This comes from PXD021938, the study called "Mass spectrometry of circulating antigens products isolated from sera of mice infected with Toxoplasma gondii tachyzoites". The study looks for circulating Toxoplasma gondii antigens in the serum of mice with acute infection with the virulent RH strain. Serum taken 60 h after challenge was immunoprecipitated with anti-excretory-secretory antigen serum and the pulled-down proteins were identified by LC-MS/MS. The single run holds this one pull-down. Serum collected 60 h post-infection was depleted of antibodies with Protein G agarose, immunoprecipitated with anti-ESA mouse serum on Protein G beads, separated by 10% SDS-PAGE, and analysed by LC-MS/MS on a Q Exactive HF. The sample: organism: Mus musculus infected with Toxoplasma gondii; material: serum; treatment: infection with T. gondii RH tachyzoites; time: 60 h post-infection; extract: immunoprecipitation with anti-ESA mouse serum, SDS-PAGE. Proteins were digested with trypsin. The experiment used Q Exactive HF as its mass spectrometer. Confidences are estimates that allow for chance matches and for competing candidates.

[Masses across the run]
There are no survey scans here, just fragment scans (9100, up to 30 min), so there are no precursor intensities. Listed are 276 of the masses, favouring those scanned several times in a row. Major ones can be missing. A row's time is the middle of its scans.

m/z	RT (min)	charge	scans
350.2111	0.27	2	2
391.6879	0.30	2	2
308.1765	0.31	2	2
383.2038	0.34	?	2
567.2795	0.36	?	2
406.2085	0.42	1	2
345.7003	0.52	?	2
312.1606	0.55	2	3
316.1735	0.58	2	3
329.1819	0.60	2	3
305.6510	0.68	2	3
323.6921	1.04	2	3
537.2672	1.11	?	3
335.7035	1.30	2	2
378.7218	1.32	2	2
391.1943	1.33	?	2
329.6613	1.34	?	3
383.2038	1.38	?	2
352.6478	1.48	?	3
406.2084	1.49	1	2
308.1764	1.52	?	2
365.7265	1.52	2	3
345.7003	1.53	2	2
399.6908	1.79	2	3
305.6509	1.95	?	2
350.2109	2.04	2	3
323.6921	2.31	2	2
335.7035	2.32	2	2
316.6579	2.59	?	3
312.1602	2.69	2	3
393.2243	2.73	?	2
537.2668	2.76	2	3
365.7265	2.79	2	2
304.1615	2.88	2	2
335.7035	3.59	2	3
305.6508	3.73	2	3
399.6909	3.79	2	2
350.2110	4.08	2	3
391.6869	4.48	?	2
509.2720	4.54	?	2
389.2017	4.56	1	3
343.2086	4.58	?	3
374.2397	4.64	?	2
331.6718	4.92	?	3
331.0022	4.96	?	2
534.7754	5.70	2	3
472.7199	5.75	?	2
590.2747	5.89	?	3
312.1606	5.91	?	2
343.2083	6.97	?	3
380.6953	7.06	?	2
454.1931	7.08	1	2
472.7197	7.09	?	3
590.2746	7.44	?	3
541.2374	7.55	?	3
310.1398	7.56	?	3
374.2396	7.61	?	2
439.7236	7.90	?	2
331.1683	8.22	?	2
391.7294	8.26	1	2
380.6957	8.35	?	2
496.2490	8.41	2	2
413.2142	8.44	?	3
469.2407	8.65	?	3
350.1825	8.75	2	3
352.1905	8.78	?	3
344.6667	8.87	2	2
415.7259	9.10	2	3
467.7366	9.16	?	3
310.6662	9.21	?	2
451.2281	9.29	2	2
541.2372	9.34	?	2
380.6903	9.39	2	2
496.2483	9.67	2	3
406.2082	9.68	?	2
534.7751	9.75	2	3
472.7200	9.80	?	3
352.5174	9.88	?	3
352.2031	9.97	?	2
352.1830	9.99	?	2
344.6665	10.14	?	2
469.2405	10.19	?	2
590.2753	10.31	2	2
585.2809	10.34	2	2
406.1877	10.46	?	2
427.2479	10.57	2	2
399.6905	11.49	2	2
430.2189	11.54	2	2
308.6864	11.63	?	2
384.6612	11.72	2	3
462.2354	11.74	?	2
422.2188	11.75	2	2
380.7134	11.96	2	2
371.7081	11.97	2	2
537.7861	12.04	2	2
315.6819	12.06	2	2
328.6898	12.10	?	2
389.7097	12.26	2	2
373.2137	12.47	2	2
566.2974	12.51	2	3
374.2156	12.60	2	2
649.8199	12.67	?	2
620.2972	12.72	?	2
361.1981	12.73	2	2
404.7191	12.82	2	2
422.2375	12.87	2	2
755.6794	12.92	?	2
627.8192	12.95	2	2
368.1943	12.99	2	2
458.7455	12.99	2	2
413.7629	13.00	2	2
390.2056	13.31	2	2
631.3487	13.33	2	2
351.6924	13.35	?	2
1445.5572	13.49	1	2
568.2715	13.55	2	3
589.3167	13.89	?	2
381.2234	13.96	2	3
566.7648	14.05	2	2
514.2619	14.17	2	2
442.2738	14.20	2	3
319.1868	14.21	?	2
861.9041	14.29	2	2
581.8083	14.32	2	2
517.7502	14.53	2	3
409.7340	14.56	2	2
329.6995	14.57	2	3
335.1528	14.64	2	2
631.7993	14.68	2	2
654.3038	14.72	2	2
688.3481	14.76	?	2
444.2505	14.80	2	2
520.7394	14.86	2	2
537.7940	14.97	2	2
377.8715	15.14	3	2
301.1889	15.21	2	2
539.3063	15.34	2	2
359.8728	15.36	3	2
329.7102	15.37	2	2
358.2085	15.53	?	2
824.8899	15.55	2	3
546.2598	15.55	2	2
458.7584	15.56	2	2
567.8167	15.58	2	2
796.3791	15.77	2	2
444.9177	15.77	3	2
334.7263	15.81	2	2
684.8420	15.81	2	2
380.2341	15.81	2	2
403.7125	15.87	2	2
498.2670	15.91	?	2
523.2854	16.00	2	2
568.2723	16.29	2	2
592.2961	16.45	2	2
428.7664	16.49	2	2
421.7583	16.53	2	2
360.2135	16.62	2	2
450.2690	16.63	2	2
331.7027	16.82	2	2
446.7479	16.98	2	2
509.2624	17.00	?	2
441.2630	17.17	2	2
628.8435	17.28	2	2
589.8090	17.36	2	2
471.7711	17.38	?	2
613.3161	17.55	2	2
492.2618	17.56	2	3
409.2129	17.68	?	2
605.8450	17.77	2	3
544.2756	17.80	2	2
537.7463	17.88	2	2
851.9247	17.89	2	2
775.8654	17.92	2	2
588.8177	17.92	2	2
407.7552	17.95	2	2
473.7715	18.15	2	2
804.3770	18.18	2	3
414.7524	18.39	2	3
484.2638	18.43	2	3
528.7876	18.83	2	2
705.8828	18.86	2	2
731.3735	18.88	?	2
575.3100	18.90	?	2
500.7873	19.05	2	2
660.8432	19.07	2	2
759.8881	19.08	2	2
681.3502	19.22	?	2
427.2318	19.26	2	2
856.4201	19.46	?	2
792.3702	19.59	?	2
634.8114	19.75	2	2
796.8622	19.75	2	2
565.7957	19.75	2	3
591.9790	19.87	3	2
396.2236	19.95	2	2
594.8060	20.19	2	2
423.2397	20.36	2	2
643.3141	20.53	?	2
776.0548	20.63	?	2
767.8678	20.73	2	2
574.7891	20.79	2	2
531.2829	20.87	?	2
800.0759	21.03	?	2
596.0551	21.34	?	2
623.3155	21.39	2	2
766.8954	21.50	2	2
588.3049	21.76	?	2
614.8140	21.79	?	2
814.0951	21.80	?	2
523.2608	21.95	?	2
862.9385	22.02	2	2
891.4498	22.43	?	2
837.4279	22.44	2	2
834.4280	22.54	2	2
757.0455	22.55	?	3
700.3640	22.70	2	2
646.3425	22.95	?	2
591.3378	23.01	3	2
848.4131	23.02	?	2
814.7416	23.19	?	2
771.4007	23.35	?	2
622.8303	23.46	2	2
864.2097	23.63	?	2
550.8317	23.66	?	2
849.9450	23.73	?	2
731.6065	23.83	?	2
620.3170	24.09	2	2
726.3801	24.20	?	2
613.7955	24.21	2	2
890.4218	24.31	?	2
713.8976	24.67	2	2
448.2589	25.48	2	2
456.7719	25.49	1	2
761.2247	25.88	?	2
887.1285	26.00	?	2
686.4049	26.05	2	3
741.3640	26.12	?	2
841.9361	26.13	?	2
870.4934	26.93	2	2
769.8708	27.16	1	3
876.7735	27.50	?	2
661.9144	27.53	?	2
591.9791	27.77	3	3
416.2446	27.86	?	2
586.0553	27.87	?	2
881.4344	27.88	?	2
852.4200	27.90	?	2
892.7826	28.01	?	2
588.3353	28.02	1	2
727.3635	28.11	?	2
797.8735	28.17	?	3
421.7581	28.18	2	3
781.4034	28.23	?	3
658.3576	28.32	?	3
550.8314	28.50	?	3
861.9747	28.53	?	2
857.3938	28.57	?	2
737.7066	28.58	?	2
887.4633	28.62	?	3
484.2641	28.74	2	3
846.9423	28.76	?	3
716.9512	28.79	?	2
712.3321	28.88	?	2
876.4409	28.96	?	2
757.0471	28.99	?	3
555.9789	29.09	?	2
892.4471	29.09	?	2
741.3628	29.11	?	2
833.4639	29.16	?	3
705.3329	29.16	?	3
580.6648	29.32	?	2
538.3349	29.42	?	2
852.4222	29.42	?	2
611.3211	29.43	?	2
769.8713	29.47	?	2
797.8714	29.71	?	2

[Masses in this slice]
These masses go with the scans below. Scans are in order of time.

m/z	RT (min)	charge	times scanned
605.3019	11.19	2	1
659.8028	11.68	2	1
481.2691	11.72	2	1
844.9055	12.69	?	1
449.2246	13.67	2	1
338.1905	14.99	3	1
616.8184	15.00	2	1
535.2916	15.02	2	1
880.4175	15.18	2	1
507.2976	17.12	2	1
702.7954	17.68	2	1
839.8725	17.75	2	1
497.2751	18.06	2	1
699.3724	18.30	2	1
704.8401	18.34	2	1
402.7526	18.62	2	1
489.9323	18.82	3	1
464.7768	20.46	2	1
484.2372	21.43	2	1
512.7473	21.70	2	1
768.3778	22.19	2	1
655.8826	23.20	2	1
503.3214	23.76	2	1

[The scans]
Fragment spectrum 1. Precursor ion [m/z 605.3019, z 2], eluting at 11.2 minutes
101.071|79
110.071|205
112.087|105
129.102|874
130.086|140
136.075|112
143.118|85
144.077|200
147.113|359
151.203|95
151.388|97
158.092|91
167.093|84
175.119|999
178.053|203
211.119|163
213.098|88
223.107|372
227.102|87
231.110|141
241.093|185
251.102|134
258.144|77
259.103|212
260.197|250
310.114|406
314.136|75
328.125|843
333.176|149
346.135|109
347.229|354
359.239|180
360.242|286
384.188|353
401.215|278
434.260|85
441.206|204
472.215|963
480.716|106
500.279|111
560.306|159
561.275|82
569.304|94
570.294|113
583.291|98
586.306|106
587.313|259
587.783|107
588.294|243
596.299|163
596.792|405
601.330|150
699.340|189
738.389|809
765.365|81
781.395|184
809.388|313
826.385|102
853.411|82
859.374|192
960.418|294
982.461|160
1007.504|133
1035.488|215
Rank 1: AREDHTVPER
Confidence in the match: 99%
Fragment ions:
175.12  y1 +R
401.22  y3 +PE
500.28  y4 +V
601.33  y5 +T
738.39  y6 +H
853.41  y7 +D
982.46  y8 +E
472.22  b4
809.39  b7 +HTV
1035.49  b9 +PE
158.09  y1-NH3
384.19  y3-NH3
561.28  y9-NH3²⁺
211.12  b2-NH3
781.40  a7
596.30  prec-H2O²⁺
596.79  prec-NH3²⁺
110.07  imm H
112.09  imm R-NH3

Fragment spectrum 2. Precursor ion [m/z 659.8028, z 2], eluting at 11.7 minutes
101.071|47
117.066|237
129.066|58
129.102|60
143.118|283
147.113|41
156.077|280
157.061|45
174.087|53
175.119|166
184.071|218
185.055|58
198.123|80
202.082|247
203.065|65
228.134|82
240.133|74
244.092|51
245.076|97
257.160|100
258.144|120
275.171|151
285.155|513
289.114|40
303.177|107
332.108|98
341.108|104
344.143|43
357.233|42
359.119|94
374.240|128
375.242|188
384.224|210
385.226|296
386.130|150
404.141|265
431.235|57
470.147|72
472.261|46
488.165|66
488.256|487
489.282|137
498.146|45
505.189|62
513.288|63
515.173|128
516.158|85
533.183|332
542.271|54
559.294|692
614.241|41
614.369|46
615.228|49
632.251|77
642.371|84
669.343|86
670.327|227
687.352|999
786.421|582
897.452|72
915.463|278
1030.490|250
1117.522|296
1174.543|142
Rank 1: (+57.02)-SGSDEVQAGQQR
Confidence in the match: 85%
Fragment ions:
175.12  y1 +R
303.18  y2 +Q
431.24  y3 +Q
488.26  y4 +G
559.29  y5 +A
687.35  y6 +Q
786.42  y7 +V
915.46  y8 +E
1030.49  y9 +D
1117.52  y10 +S
1174.54  y11 +G
202.08  b2 +(+57.02)-SG
289.11  b3 +S
404.14  b4 +D
533.18  b5 +E
632.25  b6 +V
542.27  y5-NH3
670.33  y6-NH3
897.45  y8-H2O
184.07  b2-H2O
386.13  b4-H2O
515.17  b5-H2O
614.24  b6-H2O
117.07  a1
174.09  a2
505.19  a5
129.07  int AG
185.06  int SD-H2O
203.07  int SD
228.13  int VQ
245.08  int DE
332.11  int SDE
344.14  int DEV
101.07  imm Q

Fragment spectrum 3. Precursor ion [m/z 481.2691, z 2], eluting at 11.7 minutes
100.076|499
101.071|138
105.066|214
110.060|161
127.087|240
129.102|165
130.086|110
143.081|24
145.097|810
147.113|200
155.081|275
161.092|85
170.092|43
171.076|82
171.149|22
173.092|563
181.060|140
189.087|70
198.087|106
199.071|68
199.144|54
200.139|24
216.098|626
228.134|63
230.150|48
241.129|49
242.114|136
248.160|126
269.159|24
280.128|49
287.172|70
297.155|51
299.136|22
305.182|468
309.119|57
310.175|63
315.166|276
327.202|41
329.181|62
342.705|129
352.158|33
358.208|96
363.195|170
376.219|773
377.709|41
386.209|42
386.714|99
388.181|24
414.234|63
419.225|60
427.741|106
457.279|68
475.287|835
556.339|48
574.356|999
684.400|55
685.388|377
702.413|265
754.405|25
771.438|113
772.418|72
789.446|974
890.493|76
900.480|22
Rank 1: ATSQVVAGTK
Confidence in the match: 99%
Fragment ions:
147.11  y1 +K
248.16  y2 +T
305.18  y3 +G
376.22  y4 +A
475.29  y5 +V
574.36  y6 +V
702.41  y7 +Q
789.45  y8 +S
890.49  y9 +T
173.09  b2 +AT
388.18  b4 +SQ
129.10  y1-H2O
130.09  y1-NH3
230.15  y2-H2O
287.17  y3-H2O
358.21  y4-H2O
457.28  y5-H2O
556.34  y6-H2O
684.40  y7-H2O
685.39  y7-NH3
342.71  y7-H2O²⁺
771.44  y8-H2O
772.42  y8-NH3
386.71  y8-NH3²⁺
155.08  b2-H2O
242.11  b3-H2O
145.10  a2
161.09  int TS-CO
171.08  int TS-H2O
171.15  int VV-CO
189.09  int TS
198.09  int SQ-H2O
199.14  int VV
200.14  int QV-CO
216.10  int SQ
228.13  int QV
297.16  int SQV-H2O
315.17  int SQV
327.20  int QVV
329.18  int VAGT
414.23  int SQVV
101.07  imm Q

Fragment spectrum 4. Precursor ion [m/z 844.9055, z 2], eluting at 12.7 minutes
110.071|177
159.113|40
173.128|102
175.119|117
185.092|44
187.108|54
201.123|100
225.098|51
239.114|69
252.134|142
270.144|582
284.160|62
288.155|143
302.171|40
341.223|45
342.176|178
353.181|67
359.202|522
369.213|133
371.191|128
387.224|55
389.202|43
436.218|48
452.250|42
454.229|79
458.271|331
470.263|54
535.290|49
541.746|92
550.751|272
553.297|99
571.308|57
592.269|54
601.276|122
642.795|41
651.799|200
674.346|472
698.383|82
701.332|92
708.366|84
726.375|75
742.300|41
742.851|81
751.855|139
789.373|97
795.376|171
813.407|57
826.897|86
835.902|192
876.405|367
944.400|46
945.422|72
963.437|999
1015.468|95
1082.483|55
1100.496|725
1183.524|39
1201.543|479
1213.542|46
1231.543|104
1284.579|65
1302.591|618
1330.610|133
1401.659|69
Rank 1: VSTVTTHSSDSEVPSR
Confidence in the match: 99%
Fragment ions:
175.12  y1 +R
359.20  y3 +PS
458.27  y4 +V
674.35  y6 +SE
789.37  y7 +D
876.41  y8 +S
963.44  y9 +S
1100.50  y10 +H
550.75  y10²⁺
1201.54  y11 +T
601.28  y11²⁺
1302.59  y12 +T
651.80  y12²⁺
1401.66  y13 +V
701.33  y13²⁺
751.86  y14²⁺ +T
795.38  y15²⁺ +S
187.11  b2 +VS
288.16  b3 +T
387.22  b4 +V
726.38  b7 +TTH
813.41  b8 +S
1015.47  b10 +SD
1231.54  b12 +SE
1330.61  b13 +V
342.18  y3-NH3
945.42  y9-H2O
1082.48  y10-H2O
541.75  y10-H2O²⁺
1183.52  y11-H2O
592.27  y11-H2O²⁺
1284.58  y12-H2O
642.80  y12-H2O²⁺
742.85  y14-H2O²⁺
270.14  b3-H2O
369.21  b4-H2O
470.26  b5-H2O
571.31  b6-H2O
708.37  b7-H2O
1213.54  b12-H2O
159.11  a2
698.38  a7
835.90  prec-H2O²⁺
173.13  int TV-CO
185.09  int PS
201.12  int TV
225.10  int HS
239.11  int TH
284.16  int VPS
302.17  int TVT
389.20  int STVT
110.07  imm H

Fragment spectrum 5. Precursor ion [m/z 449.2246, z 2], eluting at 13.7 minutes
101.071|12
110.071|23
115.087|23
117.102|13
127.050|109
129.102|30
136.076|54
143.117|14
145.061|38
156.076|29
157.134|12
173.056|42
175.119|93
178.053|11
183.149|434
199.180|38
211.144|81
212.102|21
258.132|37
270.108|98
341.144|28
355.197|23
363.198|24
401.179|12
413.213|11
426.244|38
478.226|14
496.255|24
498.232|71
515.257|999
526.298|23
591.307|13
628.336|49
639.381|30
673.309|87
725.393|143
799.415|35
Rank 1: GDPIPNER
Confidence in the match: 95%
Fragment ions:
175.12  y1 +R
515.26  y4 +PNE
258.13  y4²⁺
628.34  y5 +I
725.39  y6 +P
363.20  y6²⁺
173.06  b2 +GD
270.11  b3 +P
401.18  y3-NH3
498.23  y4-NH3
145.06  a2
183.15  int PI-CO
211.14  int PI
212.10  int PN
341.14  int PNE

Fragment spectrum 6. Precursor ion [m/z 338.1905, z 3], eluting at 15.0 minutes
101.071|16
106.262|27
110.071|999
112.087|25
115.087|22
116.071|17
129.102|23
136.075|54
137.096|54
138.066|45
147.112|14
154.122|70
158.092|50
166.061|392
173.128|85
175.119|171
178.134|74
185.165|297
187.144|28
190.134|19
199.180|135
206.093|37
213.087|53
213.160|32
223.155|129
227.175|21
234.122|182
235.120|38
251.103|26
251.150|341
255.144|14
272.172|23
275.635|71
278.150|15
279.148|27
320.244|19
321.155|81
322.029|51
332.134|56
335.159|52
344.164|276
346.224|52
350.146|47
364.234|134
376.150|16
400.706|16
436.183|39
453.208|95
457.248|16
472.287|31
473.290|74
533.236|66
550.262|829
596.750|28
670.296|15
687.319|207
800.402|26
Rank 1: VIIHPDYR
Confidence in the match: 99%
Fragment ions:
175.12  y1 +R
453.21  y3 +DY
550.26  y4 +P
275.64  y4²⁺
687.32  y5 +H
344.16  y5²⁺
800.40  y6 +I
400.71  y6²⁺
457.25  y7²⁺ +I
213.16  b2 +VI
158.09  y1-NH3
321.16  y2-NH3
436.18  y3-NH3
533.24  y4-NH3
670.30  y5-NH3
335.16  y5-H2O²⁺
185.17  a2
199.18  int II-CO
213.09  int PD
223.16  int IH-CO
227.18  int II
235.12  int HP
251.15  int IH
350.15  int HPD
364.23  int IIH
376.15  int PDY
110.07  imm H
112.09  imm R-NH3
136.08  imm Y

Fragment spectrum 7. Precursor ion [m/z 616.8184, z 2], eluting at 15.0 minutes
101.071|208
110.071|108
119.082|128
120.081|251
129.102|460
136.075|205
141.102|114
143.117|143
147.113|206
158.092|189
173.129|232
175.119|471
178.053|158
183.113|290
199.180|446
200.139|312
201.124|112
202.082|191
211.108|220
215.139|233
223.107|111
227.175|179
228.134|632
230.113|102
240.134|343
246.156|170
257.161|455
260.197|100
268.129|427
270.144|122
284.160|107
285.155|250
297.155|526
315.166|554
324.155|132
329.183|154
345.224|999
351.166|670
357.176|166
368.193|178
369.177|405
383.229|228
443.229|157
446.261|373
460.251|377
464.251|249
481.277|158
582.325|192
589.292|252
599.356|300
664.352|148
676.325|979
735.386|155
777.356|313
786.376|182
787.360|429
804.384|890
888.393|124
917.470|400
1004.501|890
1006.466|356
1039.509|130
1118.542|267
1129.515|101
Rank 1: LITQGE(+57.02)NC(+57.02)IK
Confidence in the match: 40%
Fragment ions:
147.11  y1 +K
260.20  y2 +I
777.36  y6
1006.47  y8 +TQ
227.18  b2 +LI
129.10  y1-H2O
888.39  y7-NH3
199.18  a2
101.07  imm Q

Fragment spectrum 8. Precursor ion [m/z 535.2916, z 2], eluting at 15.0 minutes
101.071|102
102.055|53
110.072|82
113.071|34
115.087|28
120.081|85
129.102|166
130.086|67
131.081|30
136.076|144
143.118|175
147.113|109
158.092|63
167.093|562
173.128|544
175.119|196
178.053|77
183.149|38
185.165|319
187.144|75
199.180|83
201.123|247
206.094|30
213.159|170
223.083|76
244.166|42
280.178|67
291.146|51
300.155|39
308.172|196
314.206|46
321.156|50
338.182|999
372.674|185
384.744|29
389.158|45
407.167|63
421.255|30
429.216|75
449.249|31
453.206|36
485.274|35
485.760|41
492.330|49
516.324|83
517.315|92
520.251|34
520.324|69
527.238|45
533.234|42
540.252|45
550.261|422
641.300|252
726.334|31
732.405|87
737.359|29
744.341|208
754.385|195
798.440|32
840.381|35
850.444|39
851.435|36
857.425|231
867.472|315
Relative to scan 6, this peptide measures about 57.02 Da heavier. Shared peaks include that scan's b2, y1, y3 and y4. Shifted by that mass, divided by the ion's charge: scan 6's y5 to 744.34, y5²⁺ to 372.67, y6 to 857.43, y6²⁺ to 429.22, y7²⁺ to 485.76.
Rank 1: VIIH(+57.02)PDYR
Confidence in the match: 90%
Fragment ions:
175.12  y1 +R
338.18  y2 +Y
453.21  y3 +D
550.26  y4 +P
744.34  y5 +H(+57.02)
372.67  y5²⁺
857.43  y6 +I
429.22  y6²⁺
485.76  y7²⁺ +I
213.16  b2 +VI
520.32  b4 +IH(+57.02)
732.41  b6 +PD
158.09  y1-NH3
321.16  y2-NH3
533.23  y4-NH3
726.33  y5-H2O
185.17  a2
492.33  a4
280.18  int IH(+57.02)-CO
308.17  int IH(+57.02)
407.17  int H(+57.02)PD
421.26  int IIH(+57.02)
520.25  int IH(+57.02)PD
110.07  imm H
136.08  imm Y

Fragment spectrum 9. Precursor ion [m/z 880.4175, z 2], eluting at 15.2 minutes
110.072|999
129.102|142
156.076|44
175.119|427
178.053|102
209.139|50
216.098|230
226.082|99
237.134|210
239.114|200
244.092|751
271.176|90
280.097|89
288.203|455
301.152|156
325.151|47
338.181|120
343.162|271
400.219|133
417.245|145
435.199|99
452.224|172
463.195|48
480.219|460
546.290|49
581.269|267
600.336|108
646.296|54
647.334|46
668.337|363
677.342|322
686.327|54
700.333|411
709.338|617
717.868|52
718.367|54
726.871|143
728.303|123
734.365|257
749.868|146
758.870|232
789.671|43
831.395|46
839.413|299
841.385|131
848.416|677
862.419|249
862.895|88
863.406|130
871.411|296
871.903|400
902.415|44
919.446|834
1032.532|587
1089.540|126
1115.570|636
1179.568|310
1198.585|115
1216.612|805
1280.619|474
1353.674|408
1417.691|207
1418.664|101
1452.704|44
Rank 1: NEVHTM(+15.99)LGQSTEEIR
Confidence in the match: 99%
Fragment ions:
175.12  y1 +R
288.20  y2 +I
417.25  y3 +E
546.29  y4 +E
647.33  y5 +T
734.37  y6 +S
862.42  y7 +Q
919.45  y8 +G
1032.53  y9 +L
1179.57  y10 +M(+15.99)
1280.62  y11 +T
709.34  y12²⁺ +H
758.87  y13²⁺ +V
244.09  b2 +NE
343.16  b3 +V
480.22  b4 +H
581.27  b5 +T
728.30  b6 +M(+15.99)
841.39  b7 +L
271.18  y2-NH3
400.22  y3-NH3
902.42  y8-NH3
1115.57  y10-CH4SO
1216.61  y11-CH4SO
1353.67  y12-CH4SO
677.34  y12-CH4SO²⁺
700.33  y12-H2O²⁺
726.87  y13-CH4SO²⁺
749.87  y13-H2O²⁺
226.08  b2-H2O
325.15  b3-H2O
463.20  b4-NH3
216.10  a2
452.22  a4
848.42  prec-CH4SO²⁺
871.41  prec-H2O²⁺
871.90  prec-NH3²⁺
209.14  int VH-CO
237.13  int VH
239.11  int HT
338.18  int VHT
110.07  imm H

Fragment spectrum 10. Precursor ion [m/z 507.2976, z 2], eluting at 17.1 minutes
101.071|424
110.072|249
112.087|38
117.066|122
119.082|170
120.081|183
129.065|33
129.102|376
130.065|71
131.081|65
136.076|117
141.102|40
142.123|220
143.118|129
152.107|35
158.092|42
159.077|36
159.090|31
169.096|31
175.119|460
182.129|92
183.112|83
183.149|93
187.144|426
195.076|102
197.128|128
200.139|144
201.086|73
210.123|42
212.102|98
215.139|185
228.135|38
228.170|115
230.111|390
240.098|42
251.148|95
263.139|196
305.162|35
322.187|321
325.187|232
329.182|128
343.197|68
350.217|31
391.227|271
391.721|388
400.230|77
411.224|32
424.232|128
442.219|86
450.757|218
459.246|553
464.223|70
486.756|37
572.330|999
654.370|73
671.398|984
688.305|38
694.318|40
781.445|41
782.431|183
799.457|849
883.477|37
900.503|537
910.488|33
Rank 1: ITQVLHFR
Confidence in the match: 99%
Fragment ions:
175.12  y1 +R
322.19  y2 +F
459.25  y3 +H
572.33  y4 +L
671.40  y5 +V
799.46  y6 +Q
400.23  y6²⁺
900.50  y7 +T
450.76  y7²⁺
215.14  b2 +IT
343.20  b3 +Q
158.09  y1-NH3
305.16  y2-NH3
442.22  y3-NH3
654.37  y5-NH3
782.43  y6-NH3
391.72  y6-NH3²⁺
883.48  y7-NH3
197.13  b2-H2O
325.19  b3-H2O
187.14  a2
200.14  int QV-CO
212.10  int TQ-H2O
228.14  int QV
230.11  int TQ
251.15  int LH
329.18  int TQV
350.22  int VLH
101.07  imm Q
110.07  imm H
112.09  imm R-NH3
120.08  imm F

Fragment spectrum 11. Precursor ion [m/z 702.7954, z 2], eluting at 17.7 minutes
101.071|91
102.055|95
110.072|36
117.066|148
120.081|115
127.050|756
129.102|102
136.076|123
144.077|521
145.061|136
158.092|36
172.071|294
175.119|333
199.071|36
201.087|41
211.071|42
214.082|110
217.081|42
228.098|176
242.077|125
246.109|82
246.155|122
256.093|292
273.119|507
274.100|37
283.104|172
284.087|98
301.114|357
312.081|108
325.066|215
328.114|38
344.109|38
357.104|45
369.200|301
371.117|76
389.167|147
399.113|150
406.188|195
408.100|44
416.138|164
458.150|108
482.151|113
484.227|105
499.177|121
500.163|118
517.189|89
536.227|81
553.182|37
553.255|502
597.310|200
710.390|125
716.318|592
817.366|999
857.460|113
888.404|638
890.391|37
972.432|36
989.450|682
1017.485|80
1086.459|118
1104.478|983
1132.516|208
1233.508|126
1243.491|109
Rank 1: (+57.02)-NEDTATYFC(+57.02)AR
Confidence in the match: 85%
Fragment ions:
175.12  y1 +R
246.16  y2 +A
406.19  y3 +C(+57.02)
553.26  y4 +F
716.32  y5 +Y
817.37  y6 +T
888.40  y7 +A
989.45  y8 +T
1104.48  y9 +D
172.07  b1 +(+57.02)-N
301.11  b2 +E
416.14  b3 +D
517.19  b4 +T
158.09  y1-NH3
536.23  y4-NH3
972.43  y8-NH3
1086.46  y9-H2O
283.10  b2-H2O
284.09  b2-NH3
399.11  b3-NH3
499.18  b4-H2O
500.16  b4-NH3
144.08  a1
273.12  a2
199.07  int DT-H2O
217.08  int DT
389.17  int DTAT
102.06  imm E
120.08  imm F
136.08  imm Y

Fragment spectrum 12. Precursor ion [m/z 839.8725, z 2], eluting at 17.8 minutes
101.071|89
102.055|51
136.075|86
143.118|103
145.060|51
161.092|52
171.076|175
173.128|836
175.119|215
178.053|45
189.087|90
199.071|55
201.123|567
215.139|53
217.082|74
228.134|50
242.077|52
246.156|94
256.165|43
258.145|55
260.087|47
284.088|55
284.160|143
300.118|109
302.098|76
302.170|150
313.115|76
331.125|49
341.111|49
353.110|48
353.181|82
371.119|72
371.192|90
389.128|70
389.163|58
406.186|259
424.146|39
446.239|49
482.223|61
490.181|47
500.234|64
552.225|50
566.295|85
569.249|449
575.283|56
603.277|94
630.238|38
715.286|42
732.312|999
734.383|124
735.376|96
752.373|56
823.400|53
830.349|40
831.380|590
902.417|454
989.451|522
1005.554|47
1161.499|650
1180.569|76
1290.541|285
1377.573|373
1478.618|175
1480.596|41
Rank 1: SLTSED(+57.02)SAVYYC(+57.02)AR
Confidence in the match: 75%
Fragment ions:
175.12  y1 +R
246.16  y2 +A
406.19  y3 +C(+57.02)
569.25  y4 +Y
732.31  y5 +Y
831.38  y6 +V
902.42  y7 +A
989.45  y8 +S
1161.50  y9 +D(+57.02)
1290.54  y10 +E
1377.57  y11 +S
1478.62  y12 +T
201.12  b2 +SL
302.17  b3 +T
389.16  y3-NH3
552.23  y4-NH3
715.29  y5-NH3
284.16  b3-H2O
371.19  b4-H2O
500.23  b5-H2O
830.35  b8-H2O
173.13  a2
161.09  int TS-CO
171.08  int TS-H2O
189.09  int TS
199.07  int SE-H2O
215.14  int LT
217.08  int SE
242.08  int D(+57.02)S-H2O
258.15  int SAV
260.09  int D(+57.02)S
284.09  int ED(+57.02)-H2O
302.10  int ED(+57.02)
313.12  int D(+57.02)SA-H2O
331.13  int D(+57.02)SA
371.12  int SED(+57.02)-H2O
389.13  int SED(+57.02)
490.18  int TSED(+57.02)
102.06  imm E
136.08  imm Y

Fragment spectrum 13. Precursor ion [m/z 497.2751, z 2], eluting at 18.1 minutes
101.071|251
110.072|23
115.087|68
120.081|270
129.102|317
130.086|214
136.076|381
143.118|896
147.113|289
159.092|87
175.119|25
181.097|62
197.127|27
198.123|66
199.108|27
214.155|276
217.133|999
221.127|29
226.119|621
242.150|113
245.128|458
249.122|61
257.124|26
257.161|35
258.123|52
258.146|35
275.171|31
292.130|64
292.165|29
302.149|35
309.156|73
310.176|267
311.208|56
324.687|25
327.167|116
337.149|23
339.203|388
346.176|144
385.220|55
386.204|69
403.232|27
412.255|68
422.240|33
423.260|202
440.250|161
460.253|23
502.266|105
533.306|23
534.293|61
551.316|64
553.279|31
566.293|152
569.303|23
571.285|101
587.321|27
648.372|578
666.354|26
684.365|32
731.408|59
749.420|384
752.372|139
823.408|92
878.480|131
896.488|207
Rank 1: PFTPQIYK
Confidence in the match: 99%
Fragment ions:
147.11  y1 +K
310.18  y2 +Y
423.26  y3 +I
551.32  y4 +Q
648.37  y5 +P
324.69  y5²⁺
749.42  y6 +T
896.49  y7 +F
245.13  b2 +PF
346.18  b3 +T
571.29  b5 +PQ
684.37  b6 +I
129.10  y1-H2O
130.09  y1-NH3
292.17  y2-H2O
533.31  y4-H2O
534.29  y4-NH3
731.41  y6-H2O
878.48  y7-H2O
553.28  b5-H2O
666.35  b6-H2O
217.13  a2
181.10  int TP-H2O
198.12  int PQ-CO
199.11  int TP
214.16  int QI-CO
221.13  int FT-CO
226.12  int PQ
242.15  int QI
249.12  int FT
309.16  int TPQ-H2O
327.17  int TPQ
339.20  int PQI
440.25  int TPQI
502.27  int PQIY
101.07  imm Q
120.08  imm F
136.08  imm Y

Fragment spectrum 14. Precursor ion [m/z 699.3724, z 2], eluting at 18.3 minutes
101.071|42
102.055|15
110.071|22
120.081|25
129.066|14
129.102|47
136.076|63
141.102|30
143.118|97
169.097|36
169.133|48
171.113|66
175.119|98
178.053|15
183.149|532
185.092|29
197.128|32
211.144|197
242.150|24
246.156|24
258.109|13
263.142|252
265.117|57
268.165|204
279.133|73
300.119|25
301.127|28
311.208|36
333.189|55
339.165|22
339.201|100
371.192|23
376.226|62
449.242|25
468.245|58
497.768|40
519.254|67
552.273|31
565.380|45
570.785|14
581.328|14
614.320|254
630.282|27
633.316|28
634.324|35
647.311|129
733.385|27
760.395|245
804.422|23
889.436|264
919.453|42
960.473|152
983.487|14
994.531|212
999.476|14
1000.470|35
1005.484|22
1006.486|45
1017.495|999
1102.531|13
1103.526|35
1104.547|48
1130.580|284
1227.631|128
Rank 1: VAPLGAELQE(+57.02)SAR
Confidence in the match: 90%
Fragment ions:
175.12  y1 +R
246.16  y2 +A
333.19  y3 +S
519.25  y4 +E(+57.02)
647.31  y5 +Q
760.40  y6 +L
889.44  y7 +E
960.47  y8 +A
1017.50  y9 +G
1130.58  y10 +L
1227.63  y11 +P
614.32  y11²⁺
171.11  b2 +VA
268.17  b3 +P
630.28  y5-NH3
999.48  y9-H2O
1000.47  y9-NH3
143.12  a2
129.07  int GA
141.10  int AP-CO
169.10  int AP
183.15  int PL-CO
211.14  int PL
242.15  int LQ
258.11  int GAE
339.20  int APLG
371.19  int ELQ
468.25  int PLGAE
581.33  int PLGAEL
101.07  imm Q
102.06  imm E

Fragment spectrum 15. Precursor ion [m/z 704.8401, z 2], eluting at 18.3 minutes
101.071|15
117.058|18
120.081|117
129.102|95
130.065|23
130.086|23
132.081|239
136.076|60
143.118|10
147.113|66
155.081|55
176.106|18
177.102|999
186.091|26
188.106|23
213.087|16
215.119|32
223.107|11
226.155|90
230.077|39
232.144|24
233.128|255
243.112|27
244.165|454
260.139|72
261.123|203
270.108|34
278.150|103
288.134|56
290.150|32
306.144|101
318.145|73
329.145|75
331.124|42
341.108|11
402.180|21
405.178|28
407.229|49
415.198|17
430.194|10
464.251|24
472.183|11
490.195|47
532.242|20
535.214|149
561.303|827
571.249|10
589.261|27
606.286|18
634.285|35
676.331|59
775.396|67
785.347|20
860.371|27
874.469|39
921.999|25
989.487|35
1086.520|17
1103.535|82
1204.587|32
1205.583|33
Rank 1: (+57.02)-FTNDVVDPGYPK
Confidence in the match: 90%
Fragment ions:
147.11  y1 +K
244.17  y2 +P
407.23  y3 +Y
464.25  y4 +G
561.30  y5 +P
676.33  y6 +D
775.40  y7 +V
874.47  y8 +V
989.49  y9 +D
1103.54  y10 +N
1204.59  y11 +T
306.14  b2 +(+57.02)-FT
535.21  b4 +ND
634.29  b5 +V
129.10  y1-H2O
130.09  y1-NH3
226.16  y2-H2O
1086.52  y10-NH3
288.13  b2-H2O
402.18  b3-H2O
177.10  a1
278.15  a2
606.29  a5
155.08  int PG
213.09  int DP
230.08  int ND
233.13  int YP-CO
261.12  int YP
270.11  int DPG
318.15  int PGY
329.15  int NDV
331.12  int TND
415.20  int PGYP
430.19  int TNDV
120.08  imm F
136.08  imm Y
1205.58  y11 isotope

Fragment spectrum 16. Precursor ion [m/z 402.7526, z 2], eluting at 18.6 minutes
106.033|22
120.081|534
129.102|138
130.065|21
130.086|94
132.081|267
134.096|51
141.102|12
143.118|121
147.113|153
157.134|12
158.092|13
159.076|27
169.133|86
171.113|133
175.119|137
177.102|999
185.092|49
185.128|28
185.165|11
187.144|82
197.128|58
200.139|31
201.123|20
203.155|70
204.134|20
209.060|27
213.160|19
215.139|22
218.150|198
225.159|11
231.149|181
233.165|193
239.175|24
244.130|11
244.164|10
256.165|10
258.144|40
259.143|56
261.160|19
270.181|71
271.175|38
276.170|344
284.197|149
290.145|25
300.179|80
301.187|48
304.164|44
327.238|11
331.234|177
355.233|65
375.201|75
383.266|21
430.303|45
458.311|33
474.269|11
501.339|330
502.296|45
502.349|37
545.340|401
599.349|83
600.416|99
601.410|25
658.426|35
Rank 1: (+57.02)-FVAVLAK
Confidence in the match: 90%
Fragment ions:
147.11  y1 +K
218.15  y2 +A
331.23  y3 +L
430.30  y4 +V
501.34  y5 +A
600.42  y6 +V
304.16  b2 +(+57.02)-FV
375.20  b3 +A
474.27  b4 +V
129.10  y1-H2O
130.09  y1-NH3
200.14  y2-H2O
201.12  y2-NH3
177.10  a1
276.17  a2
143.12  int VA-CO
157.13  int LA-CO
171.11  int VA
185.13  int LA
185.17  int VL-CO
213.16  int VL
270.18  int VAV
284.20  int AVL
355.23  int AVLA
383.27  int VAVL
120.08  imm F

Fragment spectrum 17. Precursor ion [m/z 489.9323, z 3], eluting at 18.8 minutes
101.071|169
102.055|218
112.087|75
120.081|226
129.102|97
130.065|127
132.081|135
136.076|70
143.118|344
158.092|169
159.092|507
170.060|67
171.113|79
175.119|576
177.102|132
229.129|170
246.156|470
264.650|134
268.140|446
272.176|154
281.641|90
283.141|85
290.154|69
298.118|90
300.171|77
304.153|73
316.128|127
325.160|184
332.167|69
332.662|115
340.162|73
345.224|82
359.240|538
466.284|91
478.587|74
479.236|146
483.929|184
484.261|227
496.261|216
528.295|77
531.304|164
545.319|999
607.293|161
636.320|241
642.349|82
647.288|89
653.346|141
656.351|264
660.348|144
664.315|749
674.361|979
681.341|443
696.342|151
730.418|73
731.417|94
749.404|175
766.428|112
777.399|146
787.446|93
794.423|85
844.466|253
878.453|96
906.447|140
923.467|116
Rank 1: (+57.02)-QRPGQGLEWIAR
Confidence in the match: 40%
Fragment ions:
175.12  y1 +R
246.16  y2 +A
359.24  y3 +I
545.32  y4 +W
674.36  y5 +E
787.45  y6 +L
844.47  y7 +G
496.26  b4
681.34  b6 +QG
794.42  b7 +L
923.47  b8 +E
229.13  y2-NH3
528.30  y4-NH3
264.65  y4-NH3²⁺
656.35  y5-H2O
325.16  b2-NH3
479.24  b4-NH3
607.29  b5-NH3
304.15  b5-NH3²⁺
664.32  b6-NH3
332.17  b6-H2O²⁺
332.66  b6-NH3²⁺
777.40  b7-NH3
906.45  b8-NH3
158.09  a1
653.35  a6
766.43  a7
483.93  prec-H2O³⁺
143.12  int GL-CO
171.11  int GL
272.18  int WI-CO
283.14  int PGQ
298.12  int EW-H2O
300.17  int WI
316.13  int EW
340.16  int PGQG
101.07  imm Q
102.06  imm E
112.09  imm R-NH3
159.09  imm W
484.26  prec-H2O³⁺ isotope

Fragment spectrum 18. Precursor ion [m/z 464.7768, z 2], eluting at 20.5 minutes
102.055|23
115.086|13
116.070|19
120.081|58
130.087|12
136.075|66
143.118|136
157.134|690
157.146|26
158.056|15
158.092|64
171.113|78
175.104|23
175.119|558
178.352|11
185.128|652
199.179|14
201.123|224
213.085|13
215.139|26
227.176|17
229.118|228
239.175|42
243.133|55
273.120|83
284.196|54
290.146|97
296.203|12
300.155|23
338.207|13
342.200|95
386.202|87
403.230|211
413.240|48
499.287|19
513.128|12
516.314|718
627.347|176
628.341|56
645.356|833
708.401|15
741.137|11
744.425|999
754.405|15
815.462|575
Rank 1: LAVELLDR
Confidence in the match: 99%
Fragment ions:
175.12  y1 +R
290.15  y2 +D
403.23  y3 +L
516.31  y4 +L
645.36  y5 +E
744.43  y6 +V
815.46  y7 +A
185.13  b2 +LA
284.20  b3 +V
413.24  b4 +E
158.09  y1-NH3
273.12  y2-NH3
386.20  y3-NH3
499.29  y4-NH3
627.35  y5-H2O
157.13  a2
143.12  int AV-CO
171.11  int AV
199.18  int LL-CO
201.12  int VE-CO
215.14  int EL-CO
227.18  int LL
229.12  int VE
243.13  int EL
300.16  int AVE
342.20  int VEL
102.06  imm E

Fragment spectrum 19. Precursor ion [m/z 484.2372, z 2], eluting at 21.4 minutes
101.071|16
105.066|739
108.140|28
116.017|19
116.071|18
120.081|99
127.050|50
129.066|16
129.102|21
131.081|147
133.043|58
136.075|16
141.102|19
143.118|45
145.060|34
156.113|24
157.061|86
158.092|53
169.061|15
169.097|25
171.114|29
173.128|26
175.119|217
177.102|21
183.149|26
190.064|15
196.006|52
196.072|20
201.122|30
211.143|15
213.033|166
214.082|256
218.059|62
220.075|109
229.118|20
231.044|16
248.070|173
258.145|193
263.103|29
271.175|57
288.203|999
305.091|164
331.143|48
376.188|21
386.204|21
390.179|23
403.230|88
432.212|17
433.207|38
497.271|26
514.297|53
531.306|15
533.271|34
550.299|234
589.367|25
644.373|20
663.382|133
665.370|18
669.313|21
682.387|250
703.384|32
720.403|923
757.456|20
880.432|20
Rank 1: SC(+57.02)GLFDLR
Confidence in the match: 99%
Fragment ions:
175.12  y1 +R
288.20  y2 +L
403.23  y3 +D
550.30  y4 +F
663.38  y5 +L
720.40  y6 +G
880.43  y7 +C(+57.02)
248.07  b2 +SC(+57.02)
305.09  b3 +G
158.09  y1-NH3
271.18  y2-NH3
386.20  y3-NH3
533.27  y4-NH3
703.38  y6-NH3
432.21  y7-NH3²⁺
220.08  a2
143.12  int GL-CO
171.11  int GL
190.06  int C(+57.02)G-CO
201.12  int DL-CO
218.06  int C(+57.02)G
229.12  int DL
263.10  int FD
331.14  int C(+57.02)GL
376.19  int LFD
433.21  int GLFD
120.08  imm F
133.04  imm C(cam)

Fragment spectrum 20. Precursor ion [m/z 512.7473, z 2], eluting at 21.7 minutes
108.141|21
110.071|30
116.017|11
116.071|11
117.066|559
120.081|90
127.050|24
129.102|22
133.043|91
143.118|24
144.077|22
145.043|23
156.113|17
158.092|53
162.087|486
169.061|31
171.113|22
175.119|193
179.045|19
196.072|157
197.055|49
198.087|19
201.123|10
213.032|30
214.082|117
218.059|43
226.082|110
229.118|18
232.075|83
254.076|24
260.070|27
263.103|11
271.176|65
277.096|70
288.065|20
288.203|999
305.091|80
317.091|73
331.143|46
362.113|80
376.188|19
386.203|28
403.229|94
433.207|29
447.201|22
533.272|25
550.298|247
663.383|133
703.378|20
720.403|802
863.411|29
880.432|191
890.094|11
Against scan 19, this peptide measures about 57.02 Da heavier. The peaks in common include scan 19's y1, y2, y3, y4, y5, y6 and y7. Shifted by that mass: that scan's b2 to 305.09, b3 to 362.11.
Rank 1: (+57.02)-SC(+57.02)GLFDLR
Confidence in the match: 85%
Fragment ions:
175.12  y1 +R
288.20  y2 +L
403.23  y3 +D
550.30  y4 +F
663.38  y5 +L
720.40  y6 +G
880.43  y7 +C(+57.02)
305.09  b2 +(+57.02)-SC(+57.02)
362.11  b3 +G
158.09  y1-NH3
271.18  y2-NH3
386.20  y3-NH3
533.27  y4-NH3
703.38  y6-NH3
863.41  y7-NH3
117.07  a1
277.10  a2
143.12  int GL-CO
171.11  int GL
201.12  int DL-CO
218.06  int C(+57.02)G
229.12  int DL
263.10  int FD
331.14  int C(+57.02)GL
376.19  int LFD
433.21  int GLFD
120.08  imm F
133.04  imm C(cam)

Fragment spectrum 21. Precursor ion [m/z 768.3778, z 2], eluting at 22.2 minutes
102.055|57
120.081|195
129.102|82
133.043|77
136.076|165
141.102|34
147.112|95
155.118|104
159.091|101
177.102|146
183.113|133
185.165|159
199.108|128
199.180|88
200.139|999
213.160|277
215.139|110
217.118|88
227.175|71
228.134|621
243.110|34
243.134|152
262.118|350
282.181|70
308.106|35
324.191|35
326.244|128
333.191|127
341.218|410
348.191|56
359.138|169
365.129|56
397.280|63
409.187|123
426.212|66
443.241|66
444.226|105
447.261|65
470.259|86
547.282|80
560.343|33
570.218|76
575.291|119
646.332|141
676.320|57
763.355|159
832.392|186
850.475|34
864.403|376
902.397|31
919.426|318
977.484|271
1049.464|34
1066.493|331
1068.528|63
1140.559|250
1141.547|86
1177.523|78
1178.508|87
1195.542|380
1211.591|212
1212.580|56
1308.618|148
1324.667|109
Rank 1: NLIEFSGEANQWK
Confidence in the match: 99%
Fragment ions:
147.11  y1 +K
333.19  y2 +W
575.29  y4 +NQ
646.33  y5 +A
832.39  y7 +GE
919.43  y8 +S
1066.49  y9 +F
1195.54  y10 +E
1308.62  y11 +I
228.13  b2 +NL
341.22  b3 +I
470.26  b4 +E
129.10  y1-H2O
443.24  y3-H2O
444.23  y3-NH3
902.40  y8-NH3
1049.46  y9-NH3
1177.52  y10-H2O
1178.51  y10-NH3
324.19  b3-NH3
200.14  a2
199.18  int LI-CO
215.14  int IE-CO
227.18  int LI
243.11  int NQ
243.13  int IE
102.06  imm E
120.08  imm F
159.09  imm W

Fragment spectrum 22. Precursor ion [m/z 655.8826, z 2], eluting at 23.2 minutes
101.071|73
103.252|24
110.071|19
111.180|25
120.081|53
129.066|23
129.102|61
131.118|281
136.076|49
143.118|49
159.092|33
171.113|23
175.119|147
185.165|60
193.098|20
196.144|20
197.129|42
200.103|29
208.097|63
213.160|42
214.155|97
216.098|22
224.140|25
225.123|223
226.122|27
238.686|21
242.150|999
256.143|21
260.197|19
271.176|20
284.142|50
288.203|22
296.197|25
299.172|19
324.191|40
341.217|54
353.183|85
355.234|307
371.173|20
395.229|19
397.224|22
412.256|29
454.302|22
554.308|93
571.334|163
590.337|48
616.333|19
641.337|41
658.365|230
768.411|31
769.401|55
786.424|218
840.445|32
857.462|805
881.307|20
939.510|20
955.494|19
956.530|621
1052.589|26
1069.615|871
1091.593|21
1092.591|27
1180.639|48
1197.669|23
Rank 1: IQLVAQSPWLR
Confidence in the match: 99%
Fragment ions:
175.12  y1 +R
288.20  y2 +L
571.33  y4 +PW
658.37  y5 +S
786.42  y6 +Q
857.46  y7 +A
956.53  y8 +V
1069.62  y9 +L
1197.67  y10 +Q
242.15  b2 +IQ
355.23  b3 +L
454.30  b4 +V
271.18  y2-NH3
554.31  y4-NH3
641.34  y5-NH3
768.41  y6-H2O
769.40  y6-NH3
939.51  y8-NH3
1052.59  y9-NH3
1180.64  y10-NH3
590.34  y10-H2O²⁺
224.14  b2-H2O
225.12  b2-NH3
214.16  a2
143.12  int VA-CO
171.11  int VA
185.17  int LV-CO
200.10  int AQ
213.16  int LV
216.10  int QS
256.14  int PW-CO
284.14  int PW
299.17  int VAQ
341.22  int QLV
371.17  int SPW
397.22  int PWL
412.26  int QLVA
101.07  imm Q
159.09  imm W

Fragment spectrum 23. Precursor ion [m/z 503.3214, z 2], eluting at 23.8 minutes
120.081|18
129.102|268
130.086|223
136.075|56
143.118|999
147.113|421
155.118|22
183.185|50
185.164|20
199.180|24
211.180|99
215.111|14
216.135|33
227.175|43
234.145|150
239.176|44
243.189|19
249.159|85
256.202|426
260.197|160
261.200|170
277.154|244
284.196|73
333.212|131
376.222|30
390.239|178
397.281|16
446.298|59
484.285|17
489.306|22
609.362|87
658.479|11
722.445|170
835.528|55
Rank 1: (+57.02)-LLIYLVSK
Confidence in the match: 90%
Fragment ions:
147.11  y1 +K
234.15  y2 +S
333.21  y3 +V
446.30  y4 +L
609.36  y5 +Y
722.45  y6 +I
835.53  y7 +L
284.20  b2 +(+57.02)-LL
397.28  b3 +I
129.10  y1-H2O
130.09  y1-NH3
216.14  y2-H2O
143.12  a1
256.20  a2
199.18  int LI-CO
227.18  int LI
249.16  int IY-CO
277.15  int IY
376.22  int YLV
390.24  int LIY
489.31  int IYLV
136.08  imm Y

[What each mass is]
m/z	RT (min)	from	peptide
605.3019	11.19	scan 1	AREDHTVPER
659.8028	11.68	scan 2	(+57.02)-SGSDEVQAGQQR
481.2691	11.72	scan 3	ATSQVVAGTK
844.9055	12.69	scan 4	VSTVTTHSSDSEVPSR
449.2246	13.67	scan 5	GDPIPNER
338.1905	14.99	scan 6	VIIHPDYR
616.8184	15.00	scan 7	LITQGE(+57.02)NC(+57.02)IK (only a guess)
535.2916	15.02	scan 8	VIIH(+57.02)PDYR
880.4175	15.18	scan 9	NEVHTM(+15.99)LGQSTEEIR
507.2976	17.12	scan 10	ITQVLHFR
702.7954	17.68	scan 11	(+57.02)-NEDTATYFC(+57.02)AR
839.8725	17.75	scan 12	SLTSED(+57.02)SAVYYC(+57.02)AR (uncertain)
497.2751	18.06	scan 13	PFTPQIYK
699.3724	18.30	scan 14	VAPLGAELQE(+57.02)SAR
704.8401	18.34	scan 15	(+57.02)-FTNDVVDPGYPK
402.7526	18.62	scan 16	(+57.02)-FVAVLAK
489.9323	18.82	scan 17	(+57.02)-QRPGQGLEWIAR (only a guess)
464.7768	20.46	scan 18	LAVELLDR
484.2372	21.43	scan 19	SC(+57.02)GLFDLR
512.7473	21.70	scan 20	(+57.02)-SC(+57.02)GLFDLR
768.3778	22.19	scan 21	NLIEFSGEANQWK
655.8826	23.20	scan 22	IQLVAQSPWLR
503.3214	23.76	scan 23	(+57.02)-LLIYLVSK